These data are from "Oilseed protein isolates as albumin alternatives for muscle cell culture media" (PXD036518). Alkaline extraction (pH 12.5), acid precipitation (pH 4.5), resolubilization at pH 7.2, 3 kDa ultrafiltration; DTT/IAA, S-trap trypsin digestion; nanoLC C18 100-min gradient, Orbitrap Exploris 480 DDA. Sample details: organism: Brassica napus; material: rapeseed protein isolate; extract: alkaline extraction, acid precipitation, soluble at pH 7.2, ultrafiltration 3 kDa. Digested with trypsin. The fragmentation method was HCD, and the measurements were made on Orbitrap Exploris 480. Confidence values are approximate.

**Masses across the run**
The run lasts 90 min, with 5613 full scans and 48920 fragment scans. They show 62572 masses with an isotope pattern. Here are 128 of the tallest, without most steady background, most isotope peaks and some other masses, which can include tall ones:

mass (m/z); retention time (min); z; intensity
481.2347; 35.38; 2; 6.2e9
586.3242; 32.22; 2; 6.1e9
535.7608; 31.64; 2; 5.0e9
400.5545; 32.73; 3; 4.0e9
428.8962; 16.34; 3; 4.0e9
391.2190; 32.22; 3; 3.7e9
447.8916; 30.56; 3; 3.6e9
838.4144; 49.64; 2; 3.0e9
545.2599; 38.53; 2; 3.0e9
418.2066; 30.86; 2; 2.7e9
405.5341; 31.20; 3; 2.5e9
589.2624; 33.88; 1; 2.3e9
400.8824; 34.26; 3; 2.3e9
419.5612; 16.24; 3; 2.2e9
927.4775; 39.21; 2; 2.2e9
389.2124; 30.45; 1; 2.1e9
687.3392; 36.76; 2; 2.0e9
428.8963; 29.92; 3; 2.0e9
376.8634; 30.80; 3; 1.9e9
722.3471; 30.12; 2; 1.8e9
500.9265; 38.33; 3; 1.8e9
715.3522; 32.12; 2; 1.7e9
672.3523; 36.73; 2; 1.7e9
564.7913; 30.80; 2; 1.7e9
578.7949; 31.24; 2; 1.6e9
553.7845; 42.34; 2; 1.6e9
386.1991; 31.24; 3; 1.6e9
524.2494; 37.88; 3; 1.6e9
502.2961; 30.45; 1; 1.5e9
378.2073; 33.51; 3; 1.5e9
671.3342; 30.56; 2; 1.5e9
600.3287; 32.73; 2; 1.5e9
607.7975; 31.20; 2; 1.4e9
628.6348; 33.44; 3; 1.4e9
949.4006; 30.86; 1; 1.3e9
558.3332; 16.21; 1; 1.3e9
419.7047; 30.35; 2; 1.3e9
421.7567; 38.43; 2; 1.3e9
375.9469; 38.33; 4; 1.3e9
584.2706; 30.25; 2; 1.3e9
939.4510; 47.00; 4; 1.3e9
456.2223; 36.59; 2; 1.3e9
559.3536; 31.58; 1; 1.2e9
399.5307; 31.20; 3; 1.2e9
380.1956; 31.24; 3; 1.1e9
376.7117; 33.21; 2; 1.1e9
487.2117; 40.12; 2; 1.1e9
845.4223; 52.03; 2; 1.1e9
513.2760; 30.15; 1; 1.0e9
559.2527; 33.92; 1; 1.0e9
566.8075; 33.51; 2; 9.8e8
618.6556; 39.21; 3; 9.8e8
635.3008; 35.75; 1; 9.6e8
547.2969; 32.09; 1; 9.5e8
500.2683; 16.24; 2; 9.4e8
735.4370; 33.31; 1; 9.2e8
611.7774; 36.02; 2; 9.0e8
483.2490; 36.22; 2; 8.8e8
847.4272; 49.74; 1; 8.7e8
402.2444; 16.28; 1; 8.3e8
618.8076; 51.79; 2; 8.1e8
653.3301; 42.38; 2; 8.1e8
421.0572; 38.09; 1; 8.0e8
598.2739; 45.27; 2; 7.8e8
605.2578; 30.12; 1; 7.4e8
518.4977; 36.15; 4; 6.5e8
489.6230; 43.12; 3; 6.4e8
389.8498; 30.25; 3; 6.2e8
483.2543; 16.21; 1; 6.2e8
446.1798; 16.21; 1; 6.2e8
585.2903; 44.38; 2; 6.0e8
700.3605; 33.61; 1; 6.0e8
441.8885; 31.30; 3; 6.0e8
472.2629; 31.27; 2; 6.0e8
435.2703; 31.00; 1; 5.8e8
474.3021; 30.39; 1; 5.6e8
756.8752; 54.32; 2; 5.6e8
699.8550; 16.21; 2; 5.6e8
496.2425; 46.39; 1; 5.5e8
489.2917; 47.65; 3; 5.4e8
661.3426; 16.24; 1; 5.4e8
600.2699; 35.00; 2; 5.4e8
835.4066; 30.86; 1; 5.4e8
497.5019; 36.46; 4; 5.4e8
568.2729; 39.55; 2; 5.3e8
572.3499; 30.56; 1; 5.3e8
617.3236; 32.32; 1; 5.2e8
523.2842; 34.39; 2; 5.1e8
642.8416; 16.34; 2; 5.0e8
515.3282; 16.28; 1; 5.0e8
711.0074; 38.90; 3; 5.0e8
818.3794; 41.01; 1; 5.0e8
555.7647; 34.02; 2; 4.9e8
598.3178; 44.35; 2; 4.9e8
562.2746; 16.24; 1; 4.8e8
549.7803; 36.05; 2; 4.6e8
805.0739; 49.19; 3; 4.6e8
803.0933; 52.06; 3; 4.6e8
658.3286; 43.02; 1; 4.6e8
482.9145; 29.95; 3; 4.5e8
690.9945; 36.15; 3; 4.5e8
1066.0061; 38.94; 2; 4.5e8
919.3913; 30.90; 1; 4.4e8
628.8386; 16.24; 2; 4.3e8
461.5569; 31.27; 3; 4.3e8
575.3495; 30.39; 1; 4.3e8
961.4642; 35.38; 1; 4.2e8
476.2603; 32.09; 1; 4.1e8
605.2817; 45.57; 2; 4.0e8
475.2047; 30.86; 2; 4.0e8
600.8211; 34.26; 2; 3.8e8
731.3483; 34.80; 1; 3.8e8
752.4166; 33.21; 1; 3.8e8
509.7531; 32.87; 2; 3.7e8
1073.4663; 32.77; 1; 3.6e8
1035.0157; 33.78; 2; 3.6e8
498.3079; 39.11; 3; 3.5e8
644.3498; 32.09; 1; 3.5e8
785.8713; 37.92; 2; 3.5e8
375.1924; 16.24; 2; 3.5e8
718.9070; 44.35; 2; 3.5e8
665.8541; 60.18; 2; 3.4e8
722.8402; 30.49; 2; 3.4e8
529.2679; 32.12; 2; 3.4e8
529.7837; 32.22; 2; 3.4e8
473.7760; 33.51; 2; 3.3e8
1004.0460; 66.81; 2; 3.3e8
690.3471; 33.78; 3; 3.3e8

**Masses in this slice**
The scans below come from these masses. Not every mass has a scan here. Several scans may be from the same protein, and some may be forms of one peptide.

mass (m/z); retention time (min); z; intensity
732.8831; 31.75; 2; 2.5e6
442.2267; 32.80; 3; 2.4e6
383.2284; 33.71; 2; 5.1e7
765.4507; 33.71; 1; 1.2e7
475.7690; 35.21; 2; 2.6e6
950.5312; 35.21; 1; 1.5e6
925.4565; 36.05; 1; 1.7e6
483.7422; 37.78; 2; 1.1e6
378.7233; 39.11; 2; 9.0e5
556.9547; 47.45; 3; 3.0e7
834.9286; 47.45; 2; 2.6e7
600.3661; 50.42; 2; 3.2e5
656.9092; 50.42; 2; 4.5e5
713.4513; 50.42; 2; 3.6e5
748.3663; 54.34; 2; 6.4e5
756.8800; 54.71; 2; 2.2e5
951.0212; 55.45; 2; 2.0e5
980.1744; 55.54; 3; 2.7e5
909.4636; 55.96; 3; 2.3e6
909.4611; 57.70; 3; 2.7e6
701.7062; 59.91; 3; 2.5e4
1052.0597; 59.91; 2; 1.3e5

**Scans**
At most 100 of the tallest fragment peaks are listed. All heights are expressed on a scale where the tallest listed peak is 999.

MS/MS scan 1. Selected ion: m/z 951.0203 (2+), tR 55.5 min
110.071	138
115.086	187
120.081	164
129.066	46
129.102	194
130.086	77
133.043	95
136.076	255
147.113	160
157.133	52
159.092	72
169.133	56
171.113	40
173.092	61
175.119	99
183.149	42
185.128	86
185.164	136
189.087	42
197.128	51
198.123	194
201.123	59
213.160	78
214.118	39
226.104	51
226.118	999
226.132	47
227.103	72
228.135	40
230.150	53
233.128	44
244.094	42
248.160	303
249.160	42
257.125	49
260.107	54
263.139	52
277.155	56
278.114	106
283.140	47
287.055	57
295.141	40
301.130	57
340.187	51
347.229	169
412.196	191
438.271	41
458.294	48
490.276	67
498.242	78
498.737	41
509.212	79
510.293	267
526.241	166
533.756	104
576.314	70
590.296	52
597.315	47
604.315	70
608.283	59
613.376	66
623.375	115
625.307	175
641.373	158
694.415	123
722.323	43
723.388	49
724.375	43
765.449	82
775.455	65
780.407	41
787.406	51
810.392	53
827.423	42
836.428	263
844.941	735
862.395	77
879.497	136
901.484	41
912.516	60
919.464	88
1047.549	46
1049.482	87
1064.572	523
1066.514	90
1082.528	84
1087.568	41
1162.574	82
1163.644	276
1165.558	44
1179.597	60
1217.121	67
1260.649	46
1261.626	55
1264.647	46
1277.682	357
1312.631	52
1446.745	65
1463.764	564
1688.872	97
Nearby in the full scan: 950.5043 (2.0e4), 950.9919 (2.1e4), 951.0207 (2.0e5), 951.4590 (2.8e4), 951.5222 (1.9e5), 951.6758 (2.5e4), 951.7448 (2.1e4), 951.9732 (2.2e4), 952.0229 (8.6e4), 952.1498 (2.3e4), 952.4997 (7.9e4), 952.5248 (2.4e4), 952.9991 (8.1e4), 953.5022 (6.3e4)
Peak labels:
226.118 PQ internal
844.941 y15^2+
1463.764 y13
1064.572 y10
1277.682 y12
248.160 y2
1163.644 y11
510.293 y4
836.428 y15-17^2+
136.076 Imm-Y
198.123 PQ-28 internal
129.102 y1-18
412.196 PQW internal
625.307 PQWNV internal
347.229 y3
526.241 PQWN internal
147.113 y1
185.164 a2
879.497 y8
694.415 y6
623.375 y5
1688.872 y15
185.128 AL internal
765.449 y7
213.160 b2
130.086 y1-17
159.092 Imm-W
1446.745 y13-17
201.123 VT internal
301.130 WN internal
277.155 LY internal
1261.626 b12-17
230.150 y2-18
263.139 YV internal
157.133 AL-28 internal
787.406 y14-18^2+
257.125 ANA internal
1260.649 b12-18
1047.549 y10-17
249.160 LY-28 internal
901.484 y16^2+
438.271 b4
214.118 NV internal
First choice: VLPQWNVNANAALYVTK
Posterior probability: 0.99

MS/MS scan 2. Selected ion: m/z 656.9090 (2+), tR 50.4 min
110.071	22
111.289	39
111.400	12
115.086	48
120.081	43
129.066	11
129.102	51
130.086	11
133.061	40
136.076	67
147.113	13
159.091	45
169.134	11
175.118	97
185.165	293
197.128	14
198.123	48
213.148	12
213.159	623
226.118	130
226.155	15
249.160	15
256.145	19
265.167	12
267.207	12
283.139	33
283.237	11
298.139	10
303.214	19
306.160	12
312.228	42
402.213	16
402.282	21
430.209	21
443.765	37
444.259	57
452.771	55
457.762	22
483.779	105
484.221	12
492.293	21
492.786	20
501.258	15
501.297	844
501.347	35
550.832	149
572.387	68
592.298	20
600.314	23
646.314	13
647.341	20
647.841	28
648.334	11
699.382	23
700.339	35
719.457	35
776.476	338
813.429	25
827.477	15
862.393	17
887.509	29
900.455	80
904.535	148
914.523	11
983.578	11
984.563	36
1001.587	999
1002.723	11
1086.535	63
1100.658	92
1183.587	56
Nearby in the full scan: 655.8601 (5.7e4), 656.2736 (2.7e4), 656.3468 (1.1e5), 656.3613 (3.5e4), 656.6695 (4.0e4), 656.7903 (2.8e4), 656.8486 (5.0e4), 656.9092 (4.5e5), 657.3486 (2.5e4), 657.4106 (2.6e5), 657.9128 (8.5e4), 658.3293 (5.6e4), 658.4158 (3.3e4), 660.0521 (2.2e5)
Peak labels:
1001.587 y9
501.297 y9^2+
213.159 b2
776.476 y7
185.165 a2
550.832 y10^2+
904.535 y8
226.118 PQ internal
175.118 y1
1100.658 y10
572.387 y5
444.259 y8-17^2+
452.771 y8^2+
198.123 PQ-28 internal
120.081 Imm-F
312.228 b3
984.563 y9-17
719.457 y6
501.347 y4
283.139 PQG internal
887.509 y8-17
600.314 PQGFAV internal
402.282 y3
430.209 PQGF internal
492.786 y9-17^2+
303.214 y2
197.128 VP internal
169.134 VP-28 internal
First choice: LVVPQGFAVVKR
Posterior probability: 0.99

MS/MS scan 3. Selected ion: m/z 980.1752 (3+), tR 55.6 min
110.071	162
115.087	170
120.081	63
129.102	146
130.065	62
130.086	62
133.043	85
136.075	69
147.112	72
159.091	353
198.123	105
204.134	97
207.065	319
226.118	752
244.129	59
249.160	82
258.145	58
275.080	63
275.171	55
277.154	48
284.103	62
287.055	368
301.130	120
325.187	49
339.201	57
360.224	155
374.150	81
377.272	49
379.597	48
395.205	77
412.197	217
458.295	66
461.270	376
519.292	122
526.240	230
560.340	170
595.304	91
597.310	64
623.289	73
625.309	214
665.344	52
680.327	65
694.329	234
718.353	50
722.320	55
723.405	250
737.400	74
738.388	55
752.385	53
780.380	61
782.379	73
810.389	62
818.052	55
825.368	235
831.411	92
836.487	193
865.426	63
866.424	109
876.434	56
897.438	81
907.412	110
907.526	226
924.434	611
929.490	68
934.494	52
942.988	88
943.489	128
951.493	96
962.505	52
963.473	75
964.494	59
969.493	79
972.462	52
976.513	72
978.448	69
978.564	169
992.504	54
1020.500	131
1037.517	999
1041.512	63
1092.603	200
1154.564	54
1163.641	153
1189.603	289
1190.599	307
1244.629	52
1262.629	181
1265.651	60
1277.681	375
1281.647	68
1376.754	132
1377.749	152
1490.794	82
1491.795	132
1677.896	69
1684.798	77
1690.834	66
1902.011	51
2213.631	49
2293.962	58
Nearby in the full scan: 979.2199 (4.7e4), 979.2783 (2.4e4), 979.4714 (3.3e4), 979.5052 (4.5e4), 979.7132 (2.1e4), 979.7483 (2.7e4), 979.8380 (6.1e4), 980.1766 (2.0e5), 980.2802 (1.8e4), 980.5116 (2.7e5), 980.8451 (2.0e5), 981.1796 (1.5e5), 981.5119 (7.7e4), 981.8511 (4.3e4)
Peak labels:
1037.517 b10
226.118 PQ internal
924.434 b9
461.270 y4
1277.681 y12
159.091 Imm-W
723.405 y6
825.368 b8
694.329 b7
526.240 PQWN internal
907.526 y8
412.197 PQW internal
625.309 PQWNV internal
1092.603 y10
836.487 y7
1262.629 b12
560.340 y5
978.564 y9
110.071 Imm-H
360.224 y3
1163.641 y11
1377.749 y13 iso1
129.102 y1-18
1491.795 y14 iso1
1376.754 y13
1020.500 b10-17
943.489 y17-17^2+ iso1
301.130 WN internal
907.412 b9-17
198.123 PQ-28 internal
204.134 y2
951.493 y17^2+
831.411 b15^2+
942.988 y17-17^2+
249.160 LY-28 internal
1490.794 y14
395.205 b4
623.289 b6
147.112 y1
136.075 Imm-Y
130.086 y1-17
258.145 b3
339.201 LPQ internal
972.462 b18-17^2+
1244.629 b12-18
277.154 LY internal
First choice: GSIHNNAMVLPQWNVNANAALYVTK[Formyl]GK
Posterior probability: 0.90

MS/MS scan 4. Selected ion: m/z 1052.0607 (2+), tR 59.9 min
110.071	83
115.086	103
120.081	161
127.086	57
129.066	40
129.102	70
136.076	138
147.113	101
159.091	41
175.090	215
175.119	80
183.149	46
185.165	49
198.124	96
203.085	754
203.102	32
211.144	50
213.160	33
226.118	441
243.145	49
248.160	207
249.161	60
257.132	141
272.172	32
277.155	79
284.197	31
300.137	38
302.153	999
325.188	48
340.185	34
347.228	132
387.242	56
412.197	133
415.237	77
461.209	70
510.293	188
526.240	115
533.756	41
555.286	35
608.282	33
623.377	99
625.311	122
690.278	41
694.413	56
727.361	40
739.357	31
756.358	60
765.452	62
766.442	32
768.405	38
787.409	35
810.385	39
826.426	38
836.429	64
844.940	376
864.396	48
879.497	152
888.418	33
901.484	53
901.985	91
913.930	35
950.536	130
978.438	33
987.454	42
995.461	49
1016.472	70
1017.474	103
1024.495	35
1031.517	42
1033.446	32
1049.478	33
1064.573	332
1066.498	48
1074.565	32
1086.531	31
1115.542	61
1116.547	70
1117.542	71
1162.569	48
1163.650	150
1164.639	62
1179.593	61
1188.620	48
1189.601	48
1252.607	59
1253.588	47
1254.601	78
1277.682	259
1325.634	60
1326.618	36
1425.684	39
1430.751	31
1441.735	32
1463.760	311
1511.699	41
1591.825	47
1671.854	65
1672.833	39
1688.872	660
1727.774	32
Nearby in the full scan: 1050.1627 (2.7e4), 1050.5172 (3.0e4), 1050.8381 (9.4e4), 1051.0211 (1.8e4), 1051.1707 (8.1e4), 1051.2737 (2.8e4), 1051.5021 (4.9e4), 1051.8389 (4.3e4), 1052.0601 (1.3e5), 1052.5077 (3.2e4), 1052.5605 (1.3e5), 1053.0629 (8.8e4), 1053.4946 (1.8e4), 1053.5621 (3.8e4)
Against scan 1, the neutral mass is about 202.08 Da heavier. Shared peaks include scan 1's y8, y10, y11, y12, y13, y15, y15^2+ and y16^2+. Shifted by that mass: that scan's b2 to 415.237 (b4 here).
Peak labels:
302.153 b3
203.085 b2
1688.872 y15
226.118 PQ internal
844.940 y15^2+
1064.573 y10
1463.760 y13
1277.682 y12
175.090 a2
248.160 y2
510.293 y4
879.497 y8
1163.650 y11
136.076 Imm-Y
412.197 PQW internal
347.228 y3
950.536 y9
625.311 PQWNV internal
526.240 PQWN internal
147.113 y1
623.377 y5
198.124 PQ-28 internal
901.985 y16^2+ iso1
277.155 LY internal
415.237 b4
129.102 y1-18
1671.854 y15-17
836.429 y15-17^2+
765.452 y7
249.161 LY-28 internal
387.242 a4
694.413 y6
901.484 y16^2+
211.144 LP internal
185.165 VL-28 internal
1591.825 y14
183.149 LP-28 internal
159.091 Imm-W
826.426 b7
787.409 y14-18^2+
213.160 VL internal
First choice: AMVLPQWNVNANAALYVTK
Posterior probability: 0.99

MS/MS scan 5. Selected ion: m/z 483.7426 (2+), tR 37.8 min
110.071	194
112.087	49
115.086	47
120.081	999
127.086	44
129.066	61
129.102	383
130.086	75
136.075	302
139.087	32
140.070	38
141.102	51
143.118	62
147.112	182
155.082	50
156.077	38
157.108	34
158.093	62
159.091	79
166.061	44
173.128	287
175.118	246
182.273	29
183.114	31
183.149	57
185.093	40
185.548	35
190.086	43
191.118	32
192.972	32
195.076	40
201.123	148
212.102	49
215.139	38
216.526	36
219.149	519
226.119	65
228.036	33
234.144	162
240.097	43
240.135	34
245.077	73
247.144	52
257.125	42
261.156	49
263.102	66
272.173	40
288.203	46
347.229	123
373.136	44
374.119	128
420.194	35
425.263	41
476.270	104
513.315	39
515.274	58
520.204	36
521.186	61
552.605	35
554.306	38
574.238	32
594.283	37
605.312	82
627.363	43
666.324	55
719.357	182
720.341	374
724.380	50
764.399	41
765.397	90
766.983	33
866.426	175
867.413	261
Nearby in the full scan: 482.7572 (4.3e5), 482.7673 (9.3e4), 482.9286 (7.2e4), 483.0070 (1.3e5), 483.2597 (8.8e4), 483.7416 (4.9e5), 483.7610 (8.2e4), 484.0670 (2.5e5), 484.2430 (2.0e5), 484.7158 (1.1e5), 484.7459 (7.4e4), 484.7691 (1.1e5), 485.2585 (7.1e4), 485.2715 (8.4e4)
Peak labels:
120.081 Imm-F
219.149 a2
129.102 y1-18
720.341 y6
867.413 y7
147.112 y1
234.144 y2
374.119 DQ[Deamidated]E internal
347.229 y3
476.270 y4
605.312 y5
130.086 y1-17
521.186 FDQ[Deamidated]E internal
247.144 b2
First choice: VFDQ[Deamidated]EISK
Posterior probability: 0.99

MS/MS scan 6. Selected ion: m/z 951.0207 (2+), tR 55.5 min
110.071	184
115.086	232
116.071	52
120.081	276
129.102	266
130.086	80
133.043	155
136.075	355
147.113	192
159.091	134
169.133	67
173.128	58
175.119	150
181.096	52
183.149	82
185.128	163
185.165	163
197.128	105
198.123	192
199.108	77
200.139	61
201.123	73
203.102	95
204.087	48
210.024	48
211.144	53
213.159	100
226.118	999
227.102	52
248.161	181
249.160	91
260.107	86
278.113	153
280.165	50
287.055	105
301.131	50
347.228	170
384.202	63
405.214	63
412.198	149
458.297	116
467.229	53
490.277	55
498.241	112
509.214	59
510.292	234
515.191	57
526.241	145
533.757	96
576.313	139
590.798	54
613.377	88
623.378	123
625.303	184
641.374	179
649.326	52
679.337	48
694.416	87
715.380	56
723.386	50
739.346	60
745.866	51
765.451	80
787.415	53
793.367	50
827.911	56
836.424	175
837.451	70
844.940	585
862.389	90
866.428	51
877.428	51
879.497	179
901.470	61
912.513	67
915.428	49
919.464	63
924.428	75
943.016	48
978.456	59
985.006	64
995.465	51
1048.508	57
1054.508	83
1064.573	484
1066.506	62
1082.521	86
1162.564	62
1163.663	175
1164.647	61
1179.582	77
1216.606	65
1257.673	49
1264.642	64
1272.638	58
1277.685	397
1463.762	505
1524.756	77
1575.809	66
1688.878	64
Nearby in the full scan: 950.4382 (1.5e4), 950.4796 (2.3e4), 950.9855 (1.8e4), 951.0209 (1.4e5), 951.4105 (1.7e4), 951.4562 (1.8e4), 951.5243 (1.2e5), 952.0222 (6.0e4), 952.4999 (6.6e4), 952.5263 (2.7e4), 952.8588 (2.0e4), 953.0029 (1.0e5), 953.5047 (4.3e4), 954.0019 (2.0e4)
The same precursor as scan 1 and at about the same time. The peaks in common include that scan's y6, y7, y8, y10, y12, y13, y15 and y15^2+.
Peak labels:
844.940 y15^2+
1463.762 y13
1064.573 y10
1277.685 y12
136.075 Imm-Y
129.102 y1-18
510.292 y4
147.113 y1
248.161 y2
879.497 y8
836.424 y15-17^2+
347.228 y3
185.165 a2
412.198 PQW internal
526.241 PQWN internal
159.091 Imm-W
623.378 y5
213.159 b2
694.416 y6
765.451 y7
130.086 y1-17
1688.878 y15
787.415 y14-18^2+
723.386 y13-18^2+
First choice: VLPQWNVNANAALYVTK
Posterior probability: 0.99

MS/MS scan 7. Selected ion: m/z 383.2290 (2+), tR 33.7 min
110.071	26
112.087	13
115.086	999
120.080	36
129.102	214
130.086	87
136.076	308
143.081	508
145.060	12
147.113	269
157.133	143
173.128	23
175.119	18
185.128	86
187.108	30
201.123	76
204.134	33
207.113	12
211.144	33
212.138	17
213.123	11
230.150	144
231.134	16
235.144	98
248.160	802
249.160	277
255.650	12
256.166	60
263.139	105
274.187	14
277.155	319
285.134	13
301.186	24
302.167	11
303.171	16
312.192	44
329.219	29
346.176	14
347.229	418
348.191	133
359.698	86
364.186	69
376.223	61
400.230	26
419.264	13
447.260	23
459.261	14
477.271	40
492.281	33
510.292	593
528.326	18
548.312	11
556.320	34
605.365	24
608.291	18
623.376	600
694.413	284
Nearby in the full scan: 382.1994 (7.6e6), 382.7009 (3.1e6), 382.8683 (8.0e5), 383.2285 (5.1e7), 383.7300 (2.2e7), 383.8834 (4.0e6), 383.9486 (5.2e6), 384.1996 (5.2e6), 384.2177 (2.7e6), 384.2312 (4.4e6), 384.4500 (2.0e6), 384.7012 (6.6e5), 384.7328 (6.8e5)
Compared with scan 1, this peptide measures about 1135.58 Da lighter. The peaks in common include that scan's y1, y2, y3, y4, y5 and y6.
Peak labels:
115.086 a2
248.160 y2
623.376 y5
510.292 y4
143.081 b2
347.229 y3
277.155 LY internal
136.076 Imm-Y
694.413 y6
249.160 LY-28 internal
147.113 y1
129.102 y1-18
230.150 y2-18
157.133 AL-28 internal
348.191 ALY internal
263.139 YV internal
235.144 YV-28 internal
130.086 y1-17
185.128 AL internal
201.123 VT internal
364.186 YVT internal
376.223 LYV internal
256.166 b3
312.192 y5^2+
477.271 LYVT internal
492.281 y4-18
329.219 y3-18
605.365 y5-18
173.128 VT-28 internal
447.260 ALYV internal
231.134 y2-17
346.176 YVT-18 internal
255.650 y4^2+
First choice: AALYVTK
Posterior probability: 0.99

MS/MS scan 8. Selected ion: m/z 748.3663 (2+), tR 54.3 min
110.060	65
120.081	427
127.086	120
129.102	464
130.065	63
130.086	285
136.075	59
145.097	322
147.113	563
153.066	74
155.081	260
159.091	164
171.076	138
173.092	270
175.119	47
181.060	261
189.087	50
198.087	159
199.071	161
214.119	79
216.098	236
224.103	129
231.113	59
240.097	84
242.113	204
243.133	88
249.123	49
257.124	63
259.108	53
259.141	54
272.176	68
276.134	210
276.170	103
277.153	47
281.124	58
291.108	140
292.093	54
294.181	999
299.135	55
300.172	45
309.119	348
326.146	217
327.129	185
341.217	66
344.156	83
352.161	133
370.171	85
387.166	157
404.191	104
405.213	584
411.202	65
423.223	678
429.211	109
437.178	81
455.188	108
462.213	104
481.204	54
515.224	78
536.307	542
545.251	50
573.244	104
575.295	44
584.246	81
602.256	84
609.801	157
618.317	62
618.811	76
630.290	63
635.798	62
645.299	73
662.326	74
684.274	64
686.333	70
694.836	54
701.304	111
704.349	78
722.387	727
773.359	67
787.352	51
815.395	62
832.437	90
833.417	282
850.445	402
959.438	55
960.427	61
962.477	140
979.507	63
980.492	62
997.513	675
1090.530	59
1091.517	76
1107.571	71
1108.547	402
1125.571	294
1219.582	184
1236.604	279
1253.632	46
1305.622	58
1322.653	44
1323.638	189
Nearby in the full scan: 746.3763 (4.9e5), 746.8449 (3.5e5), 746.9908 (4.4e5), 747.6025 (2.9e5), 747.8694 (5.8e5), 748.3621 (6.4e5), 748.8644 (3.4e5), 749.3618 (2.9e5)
Peak labels: none made
First choice: no peptide assigned

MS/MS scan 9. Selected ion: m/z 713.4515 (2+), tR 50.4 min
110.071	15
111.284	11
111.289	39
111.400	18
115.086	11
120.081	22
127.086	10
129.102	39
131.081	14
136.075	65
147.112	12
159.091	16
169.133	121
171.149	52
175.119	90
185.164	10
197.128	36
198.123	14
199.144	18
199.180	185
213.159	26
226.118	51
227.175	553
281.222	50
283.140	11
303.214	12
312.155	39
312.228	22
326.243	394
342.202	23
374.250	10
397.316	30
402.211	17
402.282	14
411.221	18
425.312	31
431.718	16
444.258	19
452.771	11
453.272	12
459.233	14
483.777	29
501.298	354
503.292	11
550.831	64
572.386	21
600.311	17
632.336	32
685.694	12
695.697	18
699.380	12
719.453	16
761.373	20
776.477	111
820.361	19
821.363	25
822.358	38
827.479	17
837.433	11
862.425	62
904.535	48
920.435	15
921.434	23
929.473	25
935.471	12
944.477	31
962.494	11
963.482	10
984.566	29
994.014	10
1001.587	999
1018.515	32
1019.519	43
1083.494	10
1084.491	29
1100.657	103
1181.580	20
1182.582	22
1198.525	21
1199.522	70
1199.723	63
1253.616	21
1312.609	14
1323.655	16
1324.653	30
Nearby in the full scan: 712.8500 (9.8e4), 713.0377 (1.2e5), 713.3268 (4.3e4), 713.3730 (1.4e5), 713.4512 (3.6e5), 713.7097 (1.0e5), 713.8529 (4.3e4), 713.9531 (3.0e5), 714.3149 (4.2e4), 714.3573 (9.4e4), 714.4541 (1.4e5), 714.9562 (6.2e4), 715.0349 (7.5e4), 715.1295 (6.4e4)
Relative to scan 2, the neutral mass is about 113.09 Da heavier. The two peak together, so the shorter may have broken off the longer in the ion source. The peaks in common include scan 2's y6, y7, y8, y8^2+, y9, y9^2+, y10 and y10^2+. Shifted by that mass: that scan's b2 to 326.243 (b3 here), b3 to 425.312 (b4 here).
Peak labels:
1001.587 y9
227.175 b2
326.243 b3
501.298 y9^2+
199.180 a2
169.133 VP-28 internal
776.477 y7
1100.657 y10
175.119 y1
550.831 y10^2+
1199.723 y11
171.149 VV-28 internal
226.118 PQ internal
904.535 y8
197.128 VP internal
425.312 b4
397.316 a4
984.566 y9-17
213.159 LV internal
312.228 LVV internal
120.081 Imm-F
572.386 y5
444.258 y8-17^2+
199.144 VV internal
600.311 PQGFAV internal
719.453 y6
402.282 y3
198.123 PQ-28 internal
303.214 y2
453.272 y8^2+ iso1
452.771 y8^2+
283.140 PQG internal
185.164 LV-28 internal
First choice: LLVVPQGFAVVKR
Posterior probability: 0.99

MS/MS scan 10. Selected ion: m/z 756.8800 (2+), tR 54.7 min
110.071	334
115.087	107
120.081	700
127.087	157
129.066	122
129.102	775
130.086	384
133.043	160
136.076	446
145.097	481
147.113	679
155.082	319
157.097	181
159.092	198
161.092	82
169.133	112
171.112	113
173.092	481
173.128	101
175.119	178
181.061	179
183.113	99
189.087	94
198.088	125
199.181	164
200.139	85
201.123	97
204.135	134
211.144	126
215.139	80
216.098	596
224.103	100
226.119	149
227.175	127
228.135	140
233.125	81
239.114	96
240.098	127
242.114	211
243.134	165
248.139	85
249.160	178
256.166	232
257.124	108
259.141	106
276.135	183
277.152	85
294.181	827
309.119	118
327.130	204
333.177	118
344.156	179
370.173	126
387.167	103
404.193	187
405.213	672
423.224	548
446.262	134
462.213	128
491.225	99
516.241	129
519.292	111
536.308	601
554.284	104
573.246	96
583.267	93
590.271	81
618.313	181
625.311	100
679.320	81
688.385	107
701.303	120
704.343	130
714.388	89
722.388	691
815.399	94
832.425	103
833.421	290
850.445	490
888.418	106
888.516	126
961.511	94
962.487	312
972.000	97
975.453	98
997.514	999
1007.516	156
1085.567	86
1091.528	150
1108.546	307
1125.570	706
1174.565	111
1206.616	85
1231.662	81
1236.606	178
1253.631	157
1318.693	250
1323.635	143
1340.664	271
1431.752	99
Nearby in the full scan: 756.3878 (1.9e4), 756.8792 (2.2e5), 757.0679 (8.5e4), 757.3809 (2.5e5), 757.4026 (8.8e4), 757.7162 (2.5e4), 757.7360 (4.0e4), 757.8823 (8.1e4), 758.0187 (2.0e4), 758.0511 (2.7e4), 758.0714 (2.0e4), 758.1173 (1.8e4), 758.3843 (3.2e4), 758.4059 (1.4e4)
Peak labels:
997.514 y7
294.181 y2
129.102 y1-18
1125.570 y8
120.081 Imm-F
722.388 y5
147.113 y1
405.213 y3-18
536.308 y4
216.098 SQ internal
423.224 y3
850.445 y6
173.092 b2
145.097 a2
130.086 y1-17
155.082 b2-18
1108.546 y8-17
833.421 y6-17
1340.664 y10
242.114 b3-18
159.092 Imm-W
404.193 QQF internal
276.135 QF internal
618.313 y9-18^2+
344.156 SQQ internal
1236.606 y9-17
243.134 IE internal
1253.631 y9
1323.635 y10-17
516.241 b5
462.213 FQW internal
370.173 b4-18
198.088 SQ-18 internal
257.124 QQ internal
554.284 y8-18^2+
491.225 SQQF internal
189.087 TS internal
277.152 y2-17
248.139 QF-28 internal
161.092 TS-28 internal
590.271 QFQW internal
215.139 IE-28 internal
First choice: ATSQQFQWIEFK
Posterior probability: 0.99

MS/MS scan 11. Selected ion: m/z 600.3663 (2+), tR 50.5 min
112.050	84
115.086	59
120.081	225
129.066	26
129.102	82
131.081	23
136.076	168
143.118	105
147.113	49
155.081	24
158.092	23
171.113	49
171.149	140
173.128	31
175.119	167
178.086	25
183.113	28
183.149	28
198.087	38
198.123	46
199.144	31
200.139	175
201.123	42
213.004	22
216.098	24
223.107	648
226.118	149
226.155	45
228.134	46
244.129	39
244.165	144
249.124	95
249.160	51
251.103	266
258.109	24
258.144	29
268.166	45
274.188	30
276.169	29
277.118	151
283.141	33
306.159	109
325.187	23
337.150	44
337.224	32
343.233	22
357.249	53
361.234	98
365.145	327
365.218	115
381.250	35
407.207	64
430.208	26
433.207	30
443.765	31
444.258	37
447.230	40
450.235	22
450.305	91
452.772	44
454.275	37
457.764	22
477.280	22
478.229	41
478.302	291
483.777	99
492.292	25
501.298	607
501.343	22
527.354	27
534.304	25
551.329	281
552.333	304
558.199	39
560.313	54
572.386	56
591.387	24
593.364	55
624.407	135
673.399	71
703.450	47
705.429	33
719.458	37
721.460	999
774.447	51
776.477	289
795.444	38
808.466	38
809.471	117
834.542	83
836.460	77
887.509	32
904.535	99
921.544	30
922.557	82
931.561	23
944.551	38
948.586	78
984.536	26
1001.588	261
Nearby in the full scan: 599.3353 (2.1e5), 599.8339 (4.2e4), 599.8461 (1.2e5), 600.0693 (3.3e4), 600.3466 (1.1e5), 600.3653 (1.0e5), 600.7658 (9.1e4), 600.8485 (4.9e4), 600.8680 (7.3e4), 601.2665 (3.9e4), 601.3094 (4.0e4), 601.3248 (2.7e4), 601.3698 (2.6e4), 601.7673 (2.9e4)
Compared with scan 2, the neutral mass is about 113.09 Da lighter. The two peak together, so the shorter may have broken off the longer in the ion source. The peaks in common include that scan's y1, y5, y6, y7, y8, y8^2+, y9 and y9^2+. Shifted by that mass: that scan's b3 to 199.144 (b2 here).
Peak labels:
501.298 y9^2+
776.477 y7
1001.588 y9
120.081 Imm-F
175.119 y1
171.149 a2
904.535 y8
572.386 y5
452.772 y8^2+
444.258 y8-17^2+
719.458 y6
283.141 PQG internal
887.509 y8-17
199.144 b2
430.208 PQGF internal
158.092 y1-17
325.187 VPQ internal
First choice: VVPQGFAVVKR
Posterior probability: 0.99

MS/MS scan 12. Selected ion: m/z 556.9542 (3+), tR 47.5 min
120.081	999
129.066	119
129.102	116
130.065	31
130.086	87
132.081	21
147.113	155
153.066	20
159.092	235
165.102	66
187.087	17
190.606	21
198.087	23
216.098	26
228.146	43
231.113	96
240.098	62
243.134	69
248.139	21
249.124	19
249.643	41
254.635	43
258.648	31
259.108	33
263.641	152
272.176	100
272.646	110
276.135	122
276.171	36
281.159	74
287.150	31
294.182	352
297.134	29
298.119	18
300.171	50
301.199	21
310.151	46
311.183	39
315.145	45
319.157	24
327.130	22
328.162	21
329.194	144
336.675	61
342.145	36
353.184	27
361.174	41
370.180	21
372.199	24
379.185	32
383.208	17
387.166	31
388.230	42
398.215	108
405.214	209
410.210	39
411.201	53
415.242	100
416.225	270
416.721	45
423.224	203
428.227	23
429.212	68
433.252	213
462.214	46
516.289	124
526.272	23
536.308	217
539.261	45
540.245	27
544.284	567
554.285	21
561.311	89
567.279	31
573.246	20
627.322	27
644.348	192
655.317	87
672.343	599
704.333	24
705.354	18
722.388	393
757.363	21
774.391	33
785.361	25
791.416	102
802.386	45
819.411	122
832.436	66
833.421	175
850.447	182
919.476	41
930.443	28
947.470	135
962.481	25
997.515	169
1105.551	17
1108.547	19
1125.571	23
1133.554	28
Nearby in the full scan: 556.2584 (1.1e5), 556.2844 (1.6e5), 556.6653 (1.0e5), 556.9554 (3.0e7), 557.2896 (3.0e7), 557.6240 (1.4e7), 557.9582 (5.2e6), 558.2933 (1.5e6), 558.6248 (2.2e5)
Against scan 10, this peptide measures about 156.10 Da heavier. Recurring here: that scan's y1, y2, y3, y4, y5, y6, y7 and y8. Shifted by that mass: that scan's b2 to 329.194 (b3 here), b5 to 672.343 (b6 here).
Peak labels:
120.081 Imm-F
672.343 b6
544.284 b5
722.388 y5
294.182 y2
416.225 b4
159.092 Imm-W
536.308 y4
405.214 y3-18
423.224 y3
644.348 a6
850.447 y6
833.421 y6-17
997.515 y7
147.113 y1
263.641 b5-18^2+
329.194 b3
947.470 b8
516.289 a5
276.135 QF internal
819.411 b7
129.102 y1-18
272.646 b5^2+
398.215 b4-18
791.416 a7
272.176 WI-28 internal
130.086 y1-17
655.317 b6-17
243.134 IE internal
429.212 WIE internal
832.436 y6-18
165.102 b3^2+
336.675 b6^2+
411.201 WIE-18 internal
300.171 WI internal
462.214 FQW internal
416.721 y6-18^2+
315.145 QW internal
802.386 b7-17
228.146 b2
388.230 a4
919.476 a8
311.183 b3-18
410.210 b7^2+
276.171 y2-18
287.150 QW-28 internal
567.279 b9^2+
1133.554 b9
930.443 b8-17
353.184 y5-17^2+
627.322 y9^2+
216.098 SQ internal
198.087 SQ-18 internal
428.227 QWI internal
1125.571 y8
526.272 b5-18
301.199 a3
248.139 QF-28 internal
328.162 b6-17^2+
554.285 y8-18^2+
1108.547 y8-17
1105.551 a9
First choice: RATSQQFQWIEFK
Posterior probability: 0.99

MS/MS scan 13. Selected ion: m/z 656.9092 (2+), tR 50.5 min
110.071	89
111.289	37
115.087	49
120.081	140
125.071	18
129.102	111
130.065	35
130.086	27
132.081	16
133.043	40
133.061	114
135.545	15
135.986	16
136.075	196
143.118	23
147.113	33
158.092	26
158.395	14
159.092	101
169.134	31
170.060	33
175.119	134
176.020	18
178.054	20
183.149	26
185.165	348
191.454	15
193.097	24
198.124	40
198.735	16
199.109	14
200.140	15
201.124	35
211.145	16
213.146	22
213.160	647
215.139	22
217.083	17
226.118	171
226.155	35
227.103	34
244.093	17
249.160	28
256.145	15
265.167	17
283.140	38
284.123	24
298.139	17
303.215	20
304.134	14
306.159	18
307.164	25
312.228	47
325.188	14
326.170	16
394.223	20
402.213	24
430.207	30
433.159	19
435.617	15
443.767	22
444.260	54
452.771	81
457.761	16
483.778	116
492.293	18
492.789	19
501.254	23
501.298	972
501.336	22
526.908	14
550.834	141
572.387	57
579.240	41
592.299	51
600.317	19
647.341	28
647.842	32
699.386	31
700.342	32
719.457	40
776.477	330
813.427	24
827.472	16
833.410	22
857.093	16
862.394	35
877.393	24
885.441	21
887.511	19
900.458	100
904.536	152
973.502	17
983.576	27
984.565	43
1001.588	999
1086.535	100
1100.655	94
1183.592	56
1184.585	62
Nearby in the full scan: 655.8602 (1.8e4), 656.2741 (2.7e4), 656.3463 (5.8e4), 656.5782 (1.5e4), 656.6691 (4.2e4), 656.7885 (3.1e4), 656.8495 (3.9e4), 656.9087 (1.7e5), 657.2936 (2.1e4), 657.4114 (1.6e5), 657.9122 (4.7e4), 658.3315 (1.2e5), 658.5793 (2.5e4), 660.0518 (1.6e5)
Same precursor as scan 2 and at about the same time. Shared peaks include that scan's y6, y7, y8, y8^2+, y9, y9^2+, y10 and y10^2+.
Peak labels:
1001.588 y9
501.298 y9^2+
213.160 b2
185.165 a2
776.477 y7
226.118 PQ internal
904.536 y8
550.834 y10^2+
120.081 Imm-F
175.119 y1
1100.655 y10
452.771 y8^2+
572.387 y5
444.260 y8-17^2+
312.228 b3
984.565 y9-17
198.124 PQ-28 internal
719.457 y6
283.140 PQG internal
430.207 PQGF internal
158.092 y1-17
303.215 y2
887.511 y8-17
492.789 y9-17^2+
600.317 PQGFAV internal
325.188 VPQ internal
First choice: LVVPQGFAVVKR
Posterior probability: 0.99

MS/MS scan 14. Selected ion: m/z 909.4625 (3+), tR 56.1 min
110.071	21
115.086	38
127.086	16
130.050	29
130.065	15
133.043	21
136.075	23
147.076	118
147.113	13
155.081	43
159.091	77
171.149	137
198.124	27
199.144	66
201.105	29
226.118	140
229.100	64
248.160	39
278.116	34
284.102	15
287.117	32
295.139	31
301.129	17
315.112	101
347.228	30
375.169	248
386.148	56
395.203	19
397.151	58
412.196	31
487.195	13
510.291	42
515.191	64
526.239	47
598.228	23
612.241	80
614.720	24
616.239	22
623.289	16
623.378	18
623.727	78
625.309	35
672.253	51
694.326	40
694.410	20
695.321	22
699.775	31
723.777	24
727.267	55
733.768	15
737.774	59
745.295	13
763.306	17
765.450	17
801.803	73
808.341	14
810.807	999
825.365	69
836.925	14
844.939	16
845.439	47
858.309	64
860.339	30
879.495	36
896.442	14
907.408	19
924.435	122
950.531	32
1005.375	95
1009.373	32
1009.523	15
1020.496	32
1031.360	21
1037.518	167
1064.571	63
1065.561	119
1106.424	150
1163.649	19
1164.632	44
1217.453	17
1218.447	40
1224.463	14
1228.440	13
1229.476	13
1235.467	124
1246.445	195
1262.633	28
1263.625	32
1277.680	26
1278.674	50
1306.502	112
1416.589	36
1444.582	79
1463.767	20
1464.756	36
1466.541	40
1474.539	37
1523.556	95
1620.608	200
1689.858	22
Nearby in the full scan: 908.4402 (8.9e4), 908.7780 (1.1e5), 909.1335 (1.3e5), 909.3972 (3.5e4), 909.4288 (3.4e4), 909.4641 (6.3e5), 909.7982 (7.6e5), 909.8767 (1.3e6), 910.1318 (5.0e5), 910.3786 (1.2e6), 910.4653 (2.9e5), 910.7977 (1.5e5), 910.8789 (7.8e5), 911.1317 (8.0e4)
Peak labels:
1037.518 b10
924.435 b9
159.091 Imm-W
825.365 b8
1064.571 y10
1278.674 y12
845.439 y15^2+
510.291 y4
694.326 b7
248.160 y2
879.495 y8
1464.756 y13
1020.496 b10-17
950.531 y9
1263.625 b12 iso1
347.228 y3
1262.633 b12
136.075 Imm-Y
1689.858 y15
110.071 Imm-H
694.410 y6
395.203 b4
1163.649 y11
907.408 b9-17
623.378 y5
765.450 y7
623.289 b6
1009.523 a10
896.442 a9
808.341 b8-17
836.925 y15-17^2+
147.113 y1
First choice: GSIHNNAMVLPQWN[Deamidated]VNANAALYVTK
Posterior probability: 0.45
Lower-ranked matches: GSIHNNAMVLPQWNVN[Deamidated]ANAALYVTK, 0.40; GSIHNNAMVLPQ[Deamidated]WNVNANAALYVTK, 0.05

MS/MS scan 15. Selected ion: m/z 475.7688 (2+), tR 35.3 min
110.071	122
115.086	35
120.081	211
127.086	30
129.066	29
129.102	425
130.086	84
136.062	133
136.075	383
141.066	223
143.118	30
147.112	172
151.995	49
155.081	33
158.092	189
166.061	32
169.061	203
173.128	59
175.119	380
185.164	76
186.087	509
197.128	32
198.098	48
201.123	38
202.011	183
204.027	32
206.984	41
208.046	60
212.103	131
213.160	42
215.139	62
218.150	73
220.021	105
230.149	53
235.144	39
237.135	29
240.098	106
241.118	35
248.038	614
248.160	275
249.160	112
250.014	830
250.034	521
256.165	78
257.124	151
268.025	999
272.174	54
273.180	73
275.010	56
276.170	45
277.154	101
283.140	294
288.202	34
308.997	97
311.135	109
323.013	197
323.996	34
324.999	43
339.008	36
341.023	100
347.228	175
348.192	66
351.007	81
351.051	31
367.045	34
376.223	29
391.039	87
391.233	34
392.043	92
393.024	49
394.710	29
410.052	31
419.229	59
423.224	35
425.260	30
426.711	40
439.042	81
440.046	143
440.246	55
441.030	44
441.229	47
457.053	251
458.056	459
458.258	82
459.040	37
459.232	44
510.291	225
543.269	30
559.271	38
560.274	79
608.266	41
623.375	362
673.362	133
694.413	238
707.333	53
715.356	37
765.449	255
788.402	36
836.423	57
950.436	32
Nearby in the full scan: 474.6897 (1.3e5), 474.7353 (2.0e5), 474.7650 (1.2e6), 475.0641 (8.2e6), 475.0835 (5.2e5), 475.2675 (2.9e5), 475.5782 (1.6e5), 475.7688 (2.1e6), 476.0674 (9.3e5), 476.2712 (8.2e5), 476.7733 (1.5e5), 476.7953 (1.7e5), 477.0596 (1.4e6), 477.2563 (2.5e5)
Relative to scan 7, this peptide measures about 185.08 Da heavier. The peaks in common include that scan's y1, y2, y3, y4, y5 and y6.
Peak labels:
186.087 b2
129.102 y1-18
136.075 Imm-Y
623.375 y5
248.160 y2
765.449 y7
694.413 y6
510.291 y4
169.061 b2-17
158.092 a2
347.228 y3
147.112 y1
257.124 b3
311.135 b4-17
240.098 b3-17
130.086 y1-17
256.165 AAL internal
348.192 ALY internal
419.229 AALY internal
440.246 y8^2+
230.149 y2-18
376.223 LYV internal
First choice: ANAALYVTK
Posterior probability: 0.99

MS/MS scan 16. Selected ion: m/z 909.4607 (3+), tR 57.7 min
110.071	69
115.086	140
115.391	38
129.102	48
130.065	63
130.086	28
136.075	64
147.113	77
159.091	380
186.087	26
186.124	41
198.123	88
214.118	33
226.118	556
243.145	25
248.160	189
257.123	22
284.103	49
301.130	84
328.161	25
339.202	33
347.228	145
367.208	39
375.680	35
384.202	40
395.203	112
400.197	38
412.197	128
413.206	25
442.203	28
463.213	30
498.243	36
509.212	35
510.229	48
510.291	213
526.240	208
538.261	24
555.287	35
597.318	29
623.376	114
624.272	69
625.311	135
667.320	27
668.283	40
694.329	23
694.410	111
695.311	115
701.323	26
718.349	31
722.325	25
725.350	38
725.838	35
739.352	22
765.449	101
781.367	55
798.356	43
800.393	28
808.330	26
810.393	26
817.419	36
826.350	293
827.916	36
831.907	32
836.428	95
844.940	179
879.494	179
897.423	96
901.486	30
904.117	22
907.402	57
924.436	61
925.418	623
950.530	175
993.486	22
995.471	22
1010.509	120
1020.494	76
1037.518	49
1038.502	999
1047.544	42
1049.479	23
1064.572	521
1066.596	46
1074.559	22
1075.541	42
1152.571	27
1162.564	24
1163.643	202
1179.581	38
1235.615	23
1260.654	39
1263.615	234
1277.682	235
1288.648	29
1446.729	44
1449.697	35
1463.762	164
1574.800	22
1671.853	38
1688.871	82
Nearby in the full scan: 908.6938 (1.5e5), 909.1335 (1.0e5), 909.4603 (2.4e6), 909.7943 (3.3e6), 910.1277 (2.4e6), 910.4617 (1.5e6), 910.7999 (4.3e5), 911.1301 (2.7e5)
Against scan 4, the neutral mass is about 623.25 Da heavier. Recurring here: scan 4's y9, y10, y11, y12, y13, y15, y15^2+ and y16^2+. Moved by the same mass: that scan's b2 to 826.350 (b8 here), b3 to 925.418 (b9 here), b4 to 1038.502 (b10 here), b7 to 1449.697 (b13 here).
Peak labels:
1038.502 b10
925.418 b9
226.118 PQ internal
1064.572 y10
159.091 Imm-W
826.350 b8
1277.682 y12
1263.615 b12
510.291 y4
526.240 PQWN internal
1163.643 y11
248.160 y2
844.940 y15^2+
879.494 y8
950.530 y9
1463.762 y13
347.228 y3
625.311 PQWNV internal
412.197 PQW internal
1010.509 a10
695.311 b7
623.376 y5
395.203 b4
694.410 y6
765.449 y7
897.423 a9
836.428 y15-17^2+
198.123 PQ-28 internal
301.130 WN internal
1688.871 y15
147.113 y1
1020.494 b10-18
110.071 Imm-H
624.272 b6
136.075 Imm-Y
907.402 b9-18
510.229 b5
129.102 y1-18
1446.729 y13-17
798.356 a8
1047.544 y10-17
186.124 NV-28 internal
367.208 a4
1260.654 y12-17
400.197 WNV internal
725.350 b13^2+
1671.853 y15-17
1449.697 b13
339.202 LPQ internal
214.118 NV internal
831.907 b15^2+
463.213 b9^2+
901.486 y16^2+
130.086 y1-17
186.087 NA internal
328.161 NVN internal
1235.615 a12
1574.800 y14-17
257.123 ANA internal
739.352 PQWNVN internal
First choice: GSIHN[Deamidated]NAMVLPQWNVNANAALYVTK
Posterior probability: 0.95
Lower-ranked matches: GSIHNN[Deamidated]AMVLPQWNVNANAALYVTK, 0.05

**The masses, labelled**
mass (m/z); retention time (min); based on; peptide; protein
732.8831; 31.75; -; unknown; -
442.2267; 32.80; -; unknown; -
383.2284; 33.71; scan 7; AALYVTK; CRU4
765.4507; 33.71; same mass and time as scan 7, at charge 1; AALYVTK; CRU4
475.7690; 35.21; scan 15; ANAALYVTK; CRU4
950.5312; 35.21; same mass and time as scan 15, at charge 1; ANAALYVTK; CRU4
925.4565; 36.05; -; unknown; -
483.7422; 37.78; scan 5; VFDQ[Deamidated]EISK; CRU4
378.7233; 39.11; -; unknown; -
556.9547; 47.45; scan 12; RATSQQFQWIEFK; CRU4
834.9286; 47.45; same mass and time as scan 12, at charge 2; RATSQQFQWIEFK; CRU4
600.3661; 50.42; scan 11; VVPQGFAVVKR; CRU4
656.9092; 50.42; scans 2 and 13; LVVPQGFAVVKR; CRU4
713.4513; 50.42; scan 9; LLVVPQGFAVVKR; CRU4
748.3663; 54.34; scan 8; unknown; -
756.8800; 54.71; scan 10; ATSQQFQWIEFK; CRU4
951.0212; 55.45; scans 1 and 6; VLPQWNVNANAALYVTK; CRU4
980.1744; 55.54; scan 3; GSIHNNAMVLPQWNVNANAALYVTK[Formyl]GK; CRU4
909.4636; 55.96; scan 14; GSIHNNAMVLPQWN[Deamidated]VNANAALYVTK (site uncertain); CRU4
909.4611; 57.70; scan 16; GSIHN[Deamidated]NAMVLPQWNVNANAALYVTK (site uncertain); CRU4
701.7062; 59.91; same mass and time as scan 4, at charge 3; AMVLPQWNVNANAALYVTK; CRU4
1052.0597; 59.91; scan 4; AMVLPQWNVNANAALYVTK; CRU4

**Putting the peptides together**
- Scans 1, 2, 3, 4, 5, 6, 7, 9, 10, 11, 12, 13, 14, 15 and 16: 12 peptides of Cruciferin CRU4 (CRU4, P33522). These scans cover residues 328-354, 367-374 and 377-401 of its 465 residues.